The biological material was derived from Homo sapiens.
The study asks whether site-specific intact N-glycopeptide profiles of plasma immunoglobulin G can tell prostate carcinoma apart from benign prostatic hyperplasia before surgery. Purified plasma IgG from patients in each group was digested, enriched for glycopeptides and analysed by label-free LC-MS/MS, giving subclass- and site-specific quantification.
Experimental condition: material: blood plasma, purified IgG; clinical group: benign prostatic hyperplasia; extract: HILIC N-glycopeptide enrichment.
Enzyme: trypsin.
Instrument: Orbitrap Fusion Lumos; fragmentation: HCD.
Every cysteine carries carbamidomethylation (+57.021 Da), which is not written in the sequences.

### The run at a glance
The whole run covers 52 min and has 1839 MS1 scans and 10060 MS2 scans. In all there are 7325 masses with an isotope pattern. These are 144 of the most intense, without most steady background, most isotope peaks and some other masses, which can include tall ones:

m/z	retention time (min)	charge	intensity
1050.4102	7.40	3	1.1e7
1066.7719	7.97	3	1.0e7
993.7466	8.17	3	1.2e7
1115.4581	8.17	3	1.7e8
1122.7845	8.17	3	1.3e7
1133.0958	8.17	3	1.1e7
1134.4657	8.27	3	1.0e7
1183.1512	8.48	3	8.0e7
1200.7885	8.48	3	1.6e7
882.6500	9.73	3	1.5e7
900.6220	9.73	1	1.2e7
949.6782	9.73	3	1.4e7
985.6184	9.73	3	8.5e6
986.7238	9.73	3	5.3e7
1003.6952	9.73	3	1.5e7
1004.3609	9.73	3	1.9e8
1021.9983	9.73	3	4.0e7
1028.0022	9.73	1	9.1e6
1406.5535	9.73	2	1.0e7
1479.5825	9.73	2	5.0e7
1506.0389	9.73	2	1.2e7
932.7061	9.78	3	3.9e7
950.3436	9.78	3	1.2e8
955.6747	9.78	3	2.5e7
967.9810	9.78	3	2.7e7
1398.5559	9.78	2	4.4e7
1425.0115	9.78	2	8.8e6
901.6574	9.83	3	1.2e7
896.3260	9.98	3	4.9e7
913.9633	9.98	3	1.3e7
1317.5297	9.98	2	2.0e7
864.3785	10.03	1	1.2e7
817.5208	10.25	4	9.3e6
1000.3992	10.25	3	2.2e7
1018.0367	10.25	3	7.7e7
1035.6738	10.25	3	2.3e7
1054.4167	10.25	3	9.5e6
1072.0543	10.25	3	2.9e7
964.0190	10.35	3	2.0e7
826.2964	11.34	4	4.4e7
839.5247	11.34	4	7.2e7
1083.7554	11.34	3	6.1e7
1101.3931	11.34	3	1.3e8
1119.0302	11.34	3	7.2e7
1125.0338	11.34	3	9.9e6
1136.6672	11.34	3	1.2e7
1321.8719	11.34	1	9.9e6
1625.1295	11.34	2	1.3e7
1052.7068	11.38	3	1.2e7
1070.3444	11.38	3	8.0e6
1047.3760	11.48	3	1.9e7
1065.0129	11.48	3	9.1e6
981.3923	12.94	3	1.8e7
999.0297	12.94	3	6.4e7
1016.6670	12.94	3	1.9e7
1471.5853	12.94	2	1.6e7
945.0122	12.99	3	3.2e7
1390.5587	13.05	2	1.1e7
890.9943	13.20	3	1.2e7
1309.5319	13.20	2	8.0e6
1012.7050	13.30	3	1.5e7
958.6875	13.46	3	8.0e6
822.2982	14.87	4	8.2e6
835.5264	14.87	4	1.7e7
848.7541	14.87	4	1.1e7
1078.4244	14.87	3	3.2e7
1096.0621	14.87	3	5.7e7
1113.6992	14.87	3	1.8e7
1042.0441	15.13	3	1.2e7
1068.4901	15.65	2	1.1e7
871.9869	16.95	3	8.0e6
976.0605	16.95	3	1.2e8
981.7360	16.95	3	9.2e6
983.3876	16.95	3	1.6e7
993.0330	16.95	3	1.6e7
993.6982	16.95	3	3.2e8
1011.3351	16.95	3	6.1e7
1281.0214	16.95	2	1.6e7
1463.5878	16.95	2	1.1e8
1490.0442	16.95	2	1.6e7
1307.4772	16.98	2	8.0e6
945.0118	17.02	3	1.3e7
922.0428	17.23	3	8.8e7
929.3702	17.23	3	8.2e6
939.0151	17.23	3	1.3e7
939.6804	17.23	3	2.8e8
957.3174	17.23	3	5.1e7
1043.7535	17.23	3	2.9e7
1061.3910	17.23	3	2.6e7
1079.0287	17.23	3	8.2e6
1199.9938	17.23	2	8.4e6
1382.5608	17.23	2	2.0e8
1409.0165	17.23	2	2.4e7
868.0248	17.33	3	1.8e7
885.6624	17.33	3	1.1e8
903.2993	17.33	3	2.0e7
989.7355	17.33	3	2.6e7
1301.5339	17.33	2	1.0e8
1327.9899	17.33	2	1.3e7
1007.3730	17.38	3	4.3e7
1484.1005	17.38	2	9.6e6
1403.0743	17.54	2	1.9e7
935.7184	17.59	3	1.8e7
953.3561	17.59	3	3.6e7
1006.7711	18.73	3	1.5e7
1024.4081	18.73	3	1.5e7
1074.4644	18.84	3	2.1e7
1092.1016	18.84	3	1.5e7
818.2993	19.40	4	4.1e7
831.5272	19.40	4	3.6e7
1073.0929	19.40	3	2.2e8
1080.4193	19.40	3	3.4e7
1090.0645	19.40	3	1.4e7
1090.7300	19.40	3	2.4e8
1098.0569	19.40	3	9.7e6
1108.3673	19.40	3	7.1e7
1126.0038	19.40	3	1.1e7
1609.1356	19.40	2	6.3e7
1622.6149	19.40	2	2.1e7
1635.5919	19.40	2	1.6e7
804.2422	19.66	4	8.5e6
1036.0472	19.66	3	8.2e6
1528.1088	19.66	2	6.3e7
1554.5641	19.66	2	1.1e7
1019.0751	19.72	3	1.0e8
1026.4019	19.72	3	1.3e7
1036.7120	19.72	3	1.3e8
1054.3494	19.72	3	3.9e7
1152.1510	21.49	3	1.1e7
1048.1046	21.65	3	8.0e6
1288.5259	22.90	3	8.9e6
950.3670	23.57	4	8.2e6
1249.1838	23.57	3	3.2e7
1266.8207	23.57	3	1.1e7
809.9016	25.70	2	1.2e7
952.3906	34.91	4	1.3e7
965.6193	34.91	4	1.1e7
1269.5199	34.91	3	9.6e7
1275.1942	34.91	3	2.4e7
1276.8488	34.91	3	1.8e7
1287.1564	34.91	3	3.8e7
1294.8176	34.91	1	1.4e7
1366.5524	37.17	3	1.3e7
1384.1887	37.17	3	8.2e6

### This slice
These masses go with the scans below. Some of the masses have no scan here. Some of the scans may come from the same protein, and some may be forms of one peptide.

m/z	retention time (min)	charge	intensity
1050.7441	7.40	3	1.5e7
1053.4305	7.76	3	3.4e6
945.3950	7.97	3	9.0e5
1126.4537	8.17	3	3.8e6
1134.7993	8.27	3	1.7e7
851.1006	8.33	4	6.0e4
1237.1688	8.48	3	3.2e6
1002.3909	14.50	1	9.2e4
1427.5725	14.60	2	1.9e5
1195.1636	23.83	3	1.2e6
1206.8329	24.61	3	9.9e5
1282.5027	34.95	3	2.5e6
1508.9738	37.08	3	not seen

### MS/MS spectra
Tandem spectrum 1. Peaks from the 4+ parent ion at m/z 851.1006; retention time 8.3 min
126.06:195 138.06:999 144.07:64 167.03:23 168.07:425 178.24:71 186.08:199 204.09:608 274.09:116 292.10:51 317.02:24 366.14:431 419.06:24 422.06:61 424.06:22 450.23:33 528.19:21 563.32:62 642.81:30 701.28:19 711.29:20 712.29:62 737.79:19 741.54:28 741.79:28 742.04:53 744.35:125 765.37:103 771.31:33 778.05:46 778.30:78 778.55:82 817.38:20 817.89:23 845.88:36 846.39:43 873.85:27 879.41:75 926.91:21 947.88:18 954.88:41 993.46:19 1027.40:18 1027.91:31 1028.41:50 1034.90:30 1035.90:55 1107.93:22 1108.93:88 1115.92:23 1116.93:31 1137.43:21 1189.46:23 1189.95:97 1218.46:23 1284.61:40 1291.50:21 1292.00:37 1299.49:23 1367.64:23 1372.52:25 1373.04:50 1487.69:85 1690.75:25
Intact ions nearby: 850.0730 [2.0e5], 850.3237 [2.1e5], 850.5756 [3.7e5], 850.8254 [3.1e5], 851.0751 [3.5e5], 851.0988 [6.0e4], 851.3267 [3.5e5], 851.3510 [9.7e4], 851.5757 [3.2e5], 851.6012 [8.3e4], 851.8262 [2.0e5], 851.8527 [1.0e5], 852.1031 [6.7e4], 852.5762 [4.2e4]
First choice: YKNNSDISSTR carrying about 2117 Da of N-glycan of unsettled composition, fairly confident
Protein: Immunoglobulin heavy constant mu (IGHM, P01871)
Interpreted peaks:
450.23	y4
563.32	y5 +I
765.37	y7 +SD
879.41	y8 +N
993.46	y9 +N
817.38	b7-H2O
138.06	HexNAc fragment oxonium
144.07	HexNAc fragment oxonium
168.07	HexNAc-2H2O oxonium
186.08	HexNAc-H2O oxonium
204.09	HexNAc oxonium
274.09	NeuAc-H2O oxonium
292.10	NeuAc oxonium
366.14	HexHexNAc oxonium
528.19	Hex2HexNAc oxonium
642.81	Y0++
744.35	Y1++
845.88	Y2++
926.91	Y3++
1284.61	Y0
1487.69	Y1
1690.75	Y2
846.39	Y2++ isotope

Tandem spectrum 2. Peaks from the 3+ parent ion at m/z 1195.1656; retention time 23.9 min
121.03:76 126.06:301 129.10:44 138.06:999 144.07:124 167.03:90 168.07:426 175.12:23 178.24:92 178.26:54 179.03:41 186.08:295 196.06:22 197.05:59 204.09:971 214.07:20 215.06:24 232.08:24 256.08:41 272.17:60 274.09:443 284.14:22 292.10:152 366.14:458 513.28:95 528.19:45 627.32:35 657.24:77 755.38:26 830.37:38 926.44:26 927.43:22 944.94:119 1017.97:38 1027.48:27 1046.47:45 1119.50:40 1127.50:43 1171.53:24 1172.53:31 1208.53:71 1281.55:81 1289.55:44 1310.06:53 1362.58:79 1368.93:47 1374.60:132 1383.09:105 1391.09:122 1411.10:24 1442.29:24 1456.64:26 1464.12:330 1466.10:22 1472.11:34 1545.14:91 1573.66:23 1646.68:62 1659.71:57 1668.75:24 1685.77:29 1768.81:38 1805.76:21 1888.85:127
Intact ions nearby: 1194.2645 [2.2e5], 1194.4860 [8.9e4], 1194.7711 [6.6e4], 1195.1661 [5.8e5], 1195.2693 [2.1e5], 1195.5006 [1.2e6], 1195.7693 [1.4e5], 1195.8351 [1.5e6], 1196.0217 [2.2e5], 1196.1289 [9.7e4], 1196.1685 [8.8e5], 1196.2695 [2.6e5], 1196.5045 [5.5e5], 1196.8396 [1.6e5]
First choice: KVICTGPNDTSPGSPR, glycosylated (about 1898 Da of glycan, composition uncertain), fairly confident
Protein: Glutamate receptor ionotropic, NMDA 1 (GRIN1, Q05586)
Interpreted peaks:
175.12	y1 +R
272.17	y2 +P
513.28	y5 +PGS
1027.48	y10
138.06	HexNAc fragment oxonium
144.07	HexNAc fragment oxonium
168.07	HexNAc-2H2O oxonium
186.08	HexNAc-H2O oxonium
204.09	HexNAc oxonium
274.09	NeuAc-H2O oxonium
292.10	NeuAc oxonium
366.14	HexHexNAc oxonium
528.19	Hex2HexNAc oxonium
657.24	HexHexNAcNeuAc oxonium
944.94	Y1++
1017.97	Y1+Fuc++
1208.53	Y4++
1289.55	Y5++

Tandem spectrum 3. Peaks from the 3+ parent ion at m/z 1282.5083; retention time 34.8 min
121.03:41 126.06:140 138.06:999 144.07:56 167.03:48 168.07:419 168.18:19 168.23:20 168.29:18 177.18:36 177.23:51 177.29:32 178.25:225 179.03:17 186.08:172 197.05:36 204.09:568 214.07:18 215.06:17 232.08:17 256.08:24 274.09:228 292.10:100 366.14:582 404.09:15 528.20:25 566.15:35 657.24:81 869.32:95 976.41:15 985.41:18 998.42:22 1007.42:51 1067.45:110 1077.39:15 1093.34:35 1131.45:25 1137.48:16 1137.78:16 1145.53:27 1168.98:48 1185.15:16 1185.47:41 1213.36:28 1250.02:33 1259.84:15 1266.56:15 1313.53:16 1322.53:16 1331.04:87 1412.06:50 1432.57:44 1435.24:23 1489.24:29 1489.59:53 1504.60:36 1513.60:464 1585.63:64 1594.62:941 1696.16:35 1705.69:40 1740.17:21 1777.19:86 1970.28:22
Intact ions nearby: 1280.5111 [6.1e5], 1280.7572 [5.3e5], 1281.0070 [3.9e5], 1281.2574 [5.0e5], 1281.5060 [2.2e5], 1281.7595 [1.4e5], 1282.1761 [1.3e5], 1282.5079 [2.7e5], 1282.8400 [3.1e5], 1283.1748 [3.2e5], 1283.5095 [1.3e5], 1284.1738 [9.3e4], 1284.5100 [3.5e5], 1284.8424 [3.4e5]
First choice: ETCEHNHRQCSRHAFCTDYATGFCCHCQSK with an M+1 precursor, doubtful; or ETCEHN[Deamidated]HRQCSRHAFCTDYATGFCCHCQSK, doubtful; or ETCEHNHRQ[Deamidated]CSRHAFCTDYATGFCCHCQSK, doubtful
Deamidation and a 13C precursor both add about 1 Da.
Protein: Nidogen-2 (NID2, Q14112), if the peptide is right
Interpreted peaks (top candidate):
1594.62	y25++
657.24	b5
1513.60	b24++
1585.63	y25-H2O++
1322.53	b21-H2O++
1504.60	b24-H2O++

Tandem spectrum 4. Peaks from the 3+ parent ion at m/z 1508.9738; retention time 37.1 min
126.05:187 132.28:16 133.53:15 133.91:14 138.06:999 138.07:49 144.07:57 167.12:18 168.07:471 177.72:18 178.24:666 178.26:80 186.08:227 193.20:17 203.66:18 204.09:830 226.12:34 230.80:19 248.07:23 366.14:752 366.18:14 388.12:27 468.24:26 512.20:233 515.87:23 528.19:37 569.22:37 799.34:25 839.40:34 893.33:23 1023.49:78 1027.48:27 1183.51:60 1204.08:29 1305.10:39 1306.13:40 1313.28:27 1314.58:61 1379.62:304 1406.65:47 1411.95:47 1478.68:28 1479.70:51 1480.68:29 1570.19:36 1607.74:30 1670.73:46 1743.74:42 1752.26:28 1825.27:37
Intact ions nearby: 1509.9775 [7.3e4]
First choice: NVSCPQLEVPVCPSGFQLSCK, glycosylated (about 2118 Da of glycan, composition uncertain), taking the precursor as the M+1 isotope peak, fairly confident
Protein: von Willebrand factor (VWF, P04275)
Interpreted peaks:
839.40	y7
1023.49	y9 +PS
1183.51	y10 +C
1379.62	y12 +PV
1607.74	y14 +EV
1027.48	b9
1480.68	b13
138.06	HexNAc fragment oxonium
144.07	HexNAc fragment oxonium
168.07	HexNAc-2H2O oxonium
186.08	HexNAc-H2O oxonium
204.09	HexNAc oxonium
366.14	HexHexNAc oxonium
512.20	HexHexNAcFuc oxonium
528.19	Hex2HexNAc oxonium
1305.10	Y1++
1406.65	Y2++
248.07	int SC

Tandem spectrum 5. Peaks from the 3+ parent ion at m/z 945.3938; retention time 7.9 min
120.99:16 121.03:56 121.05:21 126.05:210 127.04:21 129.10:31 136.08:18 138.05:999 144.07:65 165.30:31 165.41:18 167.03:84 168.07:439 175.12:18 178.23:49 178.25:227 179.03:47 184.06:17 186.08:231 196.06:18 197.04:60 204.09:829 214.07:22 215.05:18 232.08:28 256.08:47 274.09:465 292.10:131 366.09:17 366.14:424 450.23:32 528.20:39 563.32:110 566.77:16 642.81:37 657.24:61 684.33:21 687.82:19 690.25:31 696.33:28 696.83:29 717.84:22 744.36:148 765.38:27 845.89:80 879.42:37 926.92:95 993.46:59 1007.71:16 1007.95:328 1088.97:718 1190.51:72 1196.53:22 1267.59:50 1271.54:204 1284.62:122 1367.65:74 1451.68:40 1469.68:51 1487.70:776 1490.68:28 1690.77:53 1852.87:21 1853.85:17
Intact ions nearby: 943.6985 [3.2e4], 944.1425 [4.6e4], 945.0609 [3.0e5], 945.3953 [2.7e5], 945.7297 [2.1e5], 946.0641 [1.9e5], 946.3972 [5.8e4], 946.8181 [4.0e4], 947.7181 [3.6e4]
First choice: YKN[Glycan:HexNAc3Hex4NeuAc1]NSDISSTR with an M+1 precursor, fairly confident
Protein: Immunoglobulin heavy constant mu (IGHM, P01871)
Interpreted peaks:
175.12	y1 +R
450.23	y4 +SST
563.32	y5 +I
765.38	y7 +SD
879.42	y8 +N
993.46	y9 +N
138.05	HexNAc fragment oxonium
144.07	HexNAc fragment oxonium
168.07	HexNAc-2H2O oxonium
186.08	HexNAc-H2O oxonium
204.09	HexNAc oxonium
274.09	NeuAc-H2O oxonium
292.10	NeuAc oxonium
366.14	HexHexNAc oxonium
528.20	Hex2HexNAc oxonium
642.81	Y0++
657.24	HexHexNAcNeuAc oxonium
744.36	Y1++
845.89	Y2++
926.92	Y3++
1007.95	Y4++
1088.97	Y5++
1284.62	Y0
1487.70	Y1
1690.77	Y2
136.08	imm. Y

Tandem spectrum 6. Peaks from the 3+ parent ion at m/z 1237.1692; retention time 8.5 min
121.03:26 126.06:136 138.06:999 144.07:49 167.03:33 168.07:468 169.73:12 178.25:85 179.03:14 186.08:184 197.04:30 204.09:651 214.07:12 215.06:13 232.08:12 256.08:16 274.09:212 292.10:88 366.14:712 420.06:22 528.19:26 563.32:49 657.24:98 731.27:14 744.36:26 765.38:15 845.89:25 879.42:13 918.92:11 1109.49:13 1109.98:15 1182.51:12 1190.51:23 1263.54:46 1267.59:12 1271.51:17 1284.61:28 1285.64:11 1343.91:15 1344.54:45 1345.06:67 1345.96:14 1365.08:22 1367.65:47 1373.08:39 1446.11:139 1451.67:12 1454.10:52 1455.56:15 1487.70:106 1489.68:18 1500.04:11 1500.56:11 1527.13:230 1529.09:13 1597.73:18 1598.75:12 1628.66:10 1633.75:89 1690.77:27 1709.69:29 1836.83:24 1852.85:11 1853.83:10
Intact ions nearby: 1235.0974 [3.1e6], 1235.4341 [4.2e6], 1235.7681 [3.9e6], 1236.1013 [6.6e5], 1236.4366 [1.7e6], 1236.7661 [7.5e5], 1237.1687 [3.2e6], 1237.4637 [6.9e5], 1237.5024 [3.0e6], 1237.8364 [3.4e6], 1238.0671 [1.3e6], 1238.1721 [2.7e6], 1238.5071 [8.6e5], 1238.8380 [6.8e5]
First choice: YKN[Glycan:HexNAc5Hex6Fuc1NeuAc1]NSDISSTR, fairly confident
Protein: Immunoglobulin heavy constant mu (IGHM, P01871)
Interpreted peaks:
563.32	y5
765.38	y7 +SD
879.42	y8 +N
138.06	HexNAc fragment oxonium
144.07	HexNAc fragment oxonium
168.07	HexNAc-2H2O oxonium
186.08	HexNAc-H2O oxonium
204.09	HexNAc oxonium
274.09	NeuAc-H2O oxonium
292.10	NeuAc oxonium
366.14	HexHexNAc oxonium
528.19	Hex2HexNAc oxonium
657.24	HexHexNAcNeuAc oxonium
744.36	Y1++
845.89	Y2++
918.92	Y2+Fuc++
1284.61	Y0
1487.70	Y1
1633.75	Y1+Fuc
1690.77	Y2
1836.83	Y2+Fuc
1852.85	Y3

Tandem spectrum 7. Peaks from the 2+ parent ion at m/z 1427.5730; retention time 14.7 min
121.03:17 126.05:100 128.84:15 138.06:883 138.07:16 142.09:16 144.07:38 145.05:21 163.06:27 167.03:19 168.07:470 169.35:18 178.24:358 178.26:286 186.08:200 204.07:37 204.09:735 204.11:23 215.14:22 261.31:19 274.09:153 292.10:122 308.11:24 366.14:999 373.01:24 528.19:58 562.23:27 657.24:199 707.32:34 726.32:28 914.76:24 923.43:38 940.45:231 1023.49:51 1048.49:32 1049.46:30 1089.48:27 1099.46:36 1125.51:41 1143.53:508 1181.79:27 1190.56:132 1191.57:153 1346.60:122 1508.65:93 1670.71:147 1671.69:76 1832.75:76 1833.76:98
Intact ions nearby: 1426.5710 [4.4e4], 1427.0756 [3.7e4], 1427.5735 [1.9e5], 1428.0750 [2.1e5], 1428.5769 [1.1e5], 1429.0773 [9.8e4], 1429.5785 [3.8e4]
First choice: TLFCN[Glycan:HexNAc4Hex5NeuAc1]ASK, fairly confident
Protein: C4b-binding protein beta chain (C4BPB, P20851)
Interpreted peaks:
726.32	y6
215.14	b2 +TL
707.32	b6
562.23	y5-NH3
138.06	HexNAc fragment oxonium
144.07	HexNAc fragment oxonium
168.07	HexNAc-2H2O oxonium
186.08	HexNAc-H2O oxonium
204.09	HexNAc oxonium
274.09	NeuAc-H2O oxonium
292.10	NeuAc oxonium
366.14	HexHexNAc oxonium
528.19	Hex2HexNAc oxonium
657.24	HexHexNAcNeuAc oxonium
940.45	Y0
1143.53	Y1
1346.60	Y2
1508.65	Y3
1670.71	Y4
1832.75	Y5
1833.76	Y5 isotope

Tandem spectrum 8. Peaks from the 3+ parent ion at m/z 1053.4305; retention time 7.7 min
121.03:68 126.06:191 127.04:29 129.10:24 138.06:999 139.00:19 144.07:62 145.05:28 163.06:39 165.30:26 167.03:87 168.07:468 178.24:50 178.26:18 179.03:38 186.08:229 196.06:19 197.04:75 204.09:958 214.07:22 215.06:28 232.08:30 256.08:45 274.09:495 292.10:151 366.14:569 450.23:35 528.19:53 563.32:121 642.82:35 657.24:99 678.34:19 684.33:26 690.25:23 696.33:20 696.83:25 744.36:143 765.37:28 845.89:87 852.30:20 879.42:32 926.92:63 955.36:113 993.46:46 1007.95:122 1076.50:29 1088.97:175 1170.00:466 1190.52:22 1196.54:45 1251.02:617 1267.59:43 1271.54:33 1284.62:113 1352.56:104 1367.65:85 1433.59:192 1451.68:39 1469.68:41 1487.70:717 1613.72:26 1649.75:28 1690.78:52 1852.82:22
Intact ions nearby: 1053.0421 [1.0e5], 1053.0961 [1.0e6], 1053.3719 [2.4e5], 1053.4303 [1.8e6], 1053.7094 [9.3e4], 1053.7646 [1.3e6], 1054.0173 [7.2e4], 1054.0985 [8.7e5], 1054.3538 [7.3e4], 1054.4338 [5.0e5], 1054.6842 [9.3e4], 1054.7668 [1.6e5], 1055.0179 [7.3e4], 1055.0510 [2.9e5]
First choice: YKN[Glycan:HexNAc3Hex6NeuAc1]NSDISSTR with an M+1 precursor, fairly confident
Protein: Immunoglobulin heavy constant mu (IGHM, P01871)
Interpreted peaks:
450.23	y4
563.32	y5 +I
678.34	y6 +D
765.37	y7 +S
879.42	y8 +N
993.46	y9 +N
138.06	HexNAc fragment oxonium
144.07	HexNAc fragment oxonium
168.07	HexNAc-2H2O oxonium
186.08	HexNAc-H2O oxonium
204.09	HexNAc oxonium
274.09	NeuAc-H2O oxonium
292.10	NeuAc oxonium
366.14	HexHexNAc oxonium
528.19	Hex2HexNAc oxonium
642.82	Y0++
657.24	HexHexNAcNeuAc oxonium
744.36	Y1++
845.89	Y2++
926.92	Y3++
1007.95	Y4++
1088.97	Y5++
1284.62	Y0
1487.70	Y1
1690.78	Y2

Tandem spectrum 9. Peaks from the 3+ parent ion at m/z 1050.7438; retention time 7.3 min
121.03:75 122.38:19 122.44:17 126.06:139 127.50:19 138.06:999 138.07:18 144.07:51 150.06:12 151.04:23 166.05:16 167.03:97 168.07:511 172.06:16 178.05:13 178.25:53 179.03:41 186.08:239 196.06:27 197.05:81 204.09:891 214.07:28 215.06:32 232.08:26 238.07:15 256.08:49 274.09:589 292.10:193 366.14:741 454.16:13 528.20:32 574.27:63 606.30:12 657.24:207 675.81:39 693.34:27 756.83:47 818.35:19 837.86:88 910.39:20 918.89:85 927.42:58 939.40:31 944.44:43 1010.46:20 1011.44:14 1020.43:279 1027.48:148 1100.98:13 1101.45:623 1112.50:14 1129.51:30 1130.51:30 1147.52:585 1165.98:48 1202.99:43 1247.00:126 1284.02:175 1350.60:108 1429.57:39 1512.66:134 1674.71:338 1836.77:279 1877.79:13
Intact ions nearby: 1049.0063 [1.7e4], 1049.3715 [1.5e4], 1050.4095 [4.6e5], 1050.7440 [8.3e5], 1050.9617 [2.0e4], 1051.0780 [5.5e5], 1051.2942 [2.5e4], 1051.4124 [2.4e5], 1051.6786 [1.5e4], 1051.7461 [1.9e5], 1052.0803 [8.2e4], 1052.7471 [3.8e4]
First choice: HN[Glycan:HexNAc4Hex5NeuAc2]STGCLR with an M+1 precursor, fairly confident
Protein: Clusterin (CLU, P10909)
Interpreted peaks:
606.30	y5
693.34	y6 +S
138.06	HexNAc fragment oxonium
144.07	HexNAc fragment oxonium
168.07	HexNAc-2H2O oxonium
186.08	HexNAc-H2O oxonium
204.09	HexNAc oxonium
274.09	NeuAc-H2O oxonium
292.10	NeuAc oxonium
366.14	HexHexNAc oxonium
528.20	Hex2HexNAc oxonium
574.27	Y1++
657.24	HexHexNAcNeuAc oxonium
675.81	Y2++
756.83	Y3++
837.86	Y4++
918.89	Y5++
944.44	Y0
1147.52	Y1
1350.60	Y2
1512.66	Y3
1674.71	Y4
1836.77	Y5

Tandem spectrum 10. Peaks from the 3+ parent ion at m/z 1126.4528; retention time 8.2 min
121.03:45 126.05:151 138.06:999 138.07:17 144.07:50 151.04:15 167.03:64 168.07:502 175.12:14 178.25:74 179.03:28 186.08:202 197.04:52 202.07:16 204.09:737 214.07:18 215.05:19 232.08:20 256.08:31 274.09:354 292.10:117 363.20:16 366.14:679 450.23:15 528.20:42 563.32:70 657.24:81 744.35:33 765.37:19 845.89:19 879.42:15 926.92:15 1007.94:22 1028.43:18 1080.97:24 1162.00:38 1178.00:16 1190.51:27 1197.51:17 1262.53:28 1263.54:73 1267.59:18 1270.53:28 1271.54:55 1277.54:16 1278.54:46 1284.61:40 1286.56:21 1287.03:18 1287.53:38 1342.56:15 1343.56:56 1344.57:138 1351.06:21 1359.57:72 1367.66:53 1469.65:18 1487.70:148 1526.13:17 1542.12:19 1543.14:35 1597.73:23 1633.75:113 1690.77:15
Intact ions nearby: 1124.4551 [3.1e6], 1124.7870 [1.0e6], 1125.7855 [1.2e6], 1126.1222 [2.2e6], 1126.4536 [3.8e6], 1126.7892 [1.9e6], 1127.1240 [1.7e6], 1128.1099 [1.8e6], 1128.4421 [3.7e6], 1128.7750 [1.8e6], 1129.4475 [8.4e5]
First choice: YKNNSDISSTR with an N-glycan of about 2093 Da, composition not settled, fairly confident
Protein: Immunoglobulin heavy constant mu (IGHM, P01871)
Interpreted peaks:
175.12	y1 +R
363.20	y3 +ST
450.23	y4 +S
563.32	y5 +I
765.37	y7 +SD
879.42	y8 +N
138.06	HexNAc fragment oxonium
144.07	HexNAc fragment oxonium
168.07	HexNAc-2H2O oxonium
186.08	HexNAc-H2O oxonium
204.09	HexNAc oxonium
366.14	HexHexNAc oxonium
528.20	Hex2HexNAc oxonium
744.35	Y1++
845.89	Y2++
926.92	Y3++
1007.94	Y4++
1284.61	Y0
1487.70	Y1
1633.75	Y1+Fuc
1690.77	Y2

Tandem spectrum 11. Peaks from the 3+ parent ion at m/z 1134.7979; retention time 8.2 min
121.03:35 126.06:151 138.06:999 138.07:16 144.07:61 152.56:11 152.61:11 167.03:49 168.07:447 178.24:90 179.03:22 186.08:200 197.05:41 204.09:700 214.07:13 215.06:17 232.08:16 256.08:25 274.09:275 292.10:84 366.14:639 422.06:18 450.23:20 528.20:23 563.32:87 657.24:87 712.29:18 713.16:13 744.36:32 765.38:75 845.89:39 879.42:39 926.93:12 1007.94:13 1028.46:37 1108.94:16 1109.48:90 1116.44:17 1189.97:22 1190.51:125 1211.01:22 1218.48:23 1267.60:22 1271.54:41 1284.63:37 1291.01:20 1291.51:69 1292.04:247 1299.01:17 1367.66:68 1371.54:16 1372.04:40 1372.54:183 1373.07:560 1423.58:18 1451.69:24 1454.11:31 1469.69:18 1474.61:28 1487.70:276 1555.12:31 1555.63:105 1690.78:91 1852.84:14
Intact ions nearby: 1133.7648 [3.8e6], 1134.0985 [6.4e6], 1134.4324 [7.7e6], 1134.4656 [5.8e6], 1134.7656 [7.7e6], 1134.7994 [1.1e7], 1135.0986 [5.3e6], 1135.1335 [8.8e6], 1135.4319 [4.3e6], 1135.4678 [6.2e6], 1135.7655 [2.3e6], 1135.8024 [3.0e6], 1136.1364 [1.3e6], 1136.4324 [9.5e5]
First choice: YKN[Glycan:HexNAc5Hex5NeuAc1]NSDISSTR with an M+1 precursor, fairly confident
Protein: Immunoglobulin heavy constant mu (IGHM, P01871)
Interpreted peaks:
450.23	y4
563.32	y5 +I
765.38	y7 +SD
879.42	y8 +N
138.06	HexNAc fragment oxonium
144.07	HexNAc fragment oxonium
168.07	HexNAc-2H2O oxonium
186.08	HexNAc-H2O oxonium
204.09	HexNAc oxonium
274.09	NeuAc-H2O oxonium
292.10	NeuAc oxonium
366.14	HexHexNAc oxonium
528.20	Hex2HexNAc oxonium
657.24	HexHexNAcNeuAc oxonium
744.36	Y1++
845.89	Y2++
926.93	Y3++
1007.94	Y4++
1284.63	Y0
1487.70	Y1
1690.78	Y2
1852.84	Y3

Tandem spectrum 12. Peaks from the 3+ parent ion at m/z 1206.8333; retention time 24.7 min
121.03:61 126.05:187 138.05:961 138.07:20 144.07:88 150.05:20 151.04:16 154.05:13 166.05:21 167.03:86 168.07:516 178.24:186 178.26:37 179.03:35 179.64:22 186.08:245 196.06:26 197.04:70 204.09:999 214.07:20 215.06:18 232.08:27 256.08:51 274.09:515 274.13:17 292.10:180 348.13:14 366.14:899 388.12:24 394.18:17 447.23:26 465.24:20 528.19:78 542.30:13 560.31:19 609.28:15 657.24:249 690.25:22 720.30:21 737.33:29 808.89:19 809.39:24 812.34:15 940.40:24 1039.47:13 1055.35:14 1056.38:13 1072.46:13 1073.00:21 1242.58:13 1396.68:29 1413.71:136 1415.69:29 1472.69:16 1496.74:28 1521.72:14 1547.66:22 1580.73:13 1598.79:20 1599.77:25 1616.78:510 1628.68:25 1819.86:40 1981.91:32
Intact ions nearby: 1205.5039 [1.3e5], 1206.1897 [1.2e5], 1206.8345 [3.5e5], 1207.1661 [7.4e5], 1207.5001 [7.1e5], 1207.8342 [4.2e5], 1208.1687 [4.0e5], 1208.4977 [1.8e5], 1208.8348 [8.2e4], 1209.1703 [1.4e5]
First choice: ITYSIVQTN[Glycan:HexNAc4Hex5NeuAc2]CSK, fairly confident
Protein: Kininogen-1 (KNG1, P01042)
Interpreted peaks:
394.18	y3 +CSK
737.33	y6 +QTN
465.24	b4
720.30	y6-NH3
447.23	b4-H2O
560.31	b5-H2O
138.05	HexNAc fragment oxonium
144.07	HexNAc fragment oxonium
168.07	HexNAc-2H2O oxonium
186.08	HexNAc-H2O oxonium
204.09	HexNAc oxonium
274.09	NeuAc-H2O oxonium
292.10	NeuAc oxonium
366.14	HexHexNAc oxonium
528.19	Hex2HexNAc oxonium
657.24	HexHexNAcNeuAc oxonium
808.89	Y1++
1413.71	Y0
1616.78	Y1
1819.86	Y2
1981.91	Y3
809.39	Y1++ isotope

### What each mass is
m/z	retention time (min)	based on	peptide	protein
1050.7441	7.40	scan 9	HN[Glycan:HexNAc4Hex5NeuAc2]STGCLR with an M+1 precursor	CLU
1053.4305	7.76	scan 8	YKN[Glycan:HexNAc3Hex6NeuAc1]NSDISSTR with an M+1 precursor	IGHM
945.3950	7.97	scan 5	YKN[Glycan:HexNAc3Hex4NeuAc1]NSDISSTR with an M+1 precursor	IGHM
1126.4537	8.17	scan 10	YKNNSDISSTR with an N-glycan of about 2093 Da, composition not settled	IGHM
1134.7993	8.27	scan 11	YKN[Glycan:HexNAc5Hex5NeuAc1]NSDISSTR with an M+1 precursor	IGHM
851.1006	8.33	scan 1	YKNNSDISSTR carrying about 2117 Da of N-glycan of unsettled composition	IGHM
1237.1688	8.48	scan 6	YKN[Glycan:HexNAc5Hex6Fuc1NeuAc1]NSDISSTR	IGHM
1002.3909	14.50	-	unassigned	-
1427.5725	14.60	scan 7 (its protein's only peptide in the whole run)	TLFCN[Glycan:HexNAc4Hex5NeuAc1]ASK	C4BPB (rests on one peptide)
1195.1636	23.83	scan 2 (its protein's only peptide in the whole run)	KVICTGPNDTSPGSPR plus an N-glycan near 1898 Da; its composition is open	GRIN1 (rests on one peptide)
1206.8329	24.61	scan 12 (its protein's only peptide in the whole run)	ITYSIVQTN[Glycan:HexNAc4Hex5NeuAc2]CSK	KNG1 (rests on one peptide)
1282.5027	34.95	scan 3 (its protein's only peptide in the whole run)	ETCEHNHRQCSRHAFCTDYATGFCCHCQSK with an M+1 precursor (only a guess)	NID2, if the peptide is right (rests on one peptide)
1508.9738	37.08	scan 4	NVSCPQLEVPVCPSGFQLSCK with an N-glycan of about 2118 Da, composition not settled, taking the precursor as the M+1 isotope peak	VWF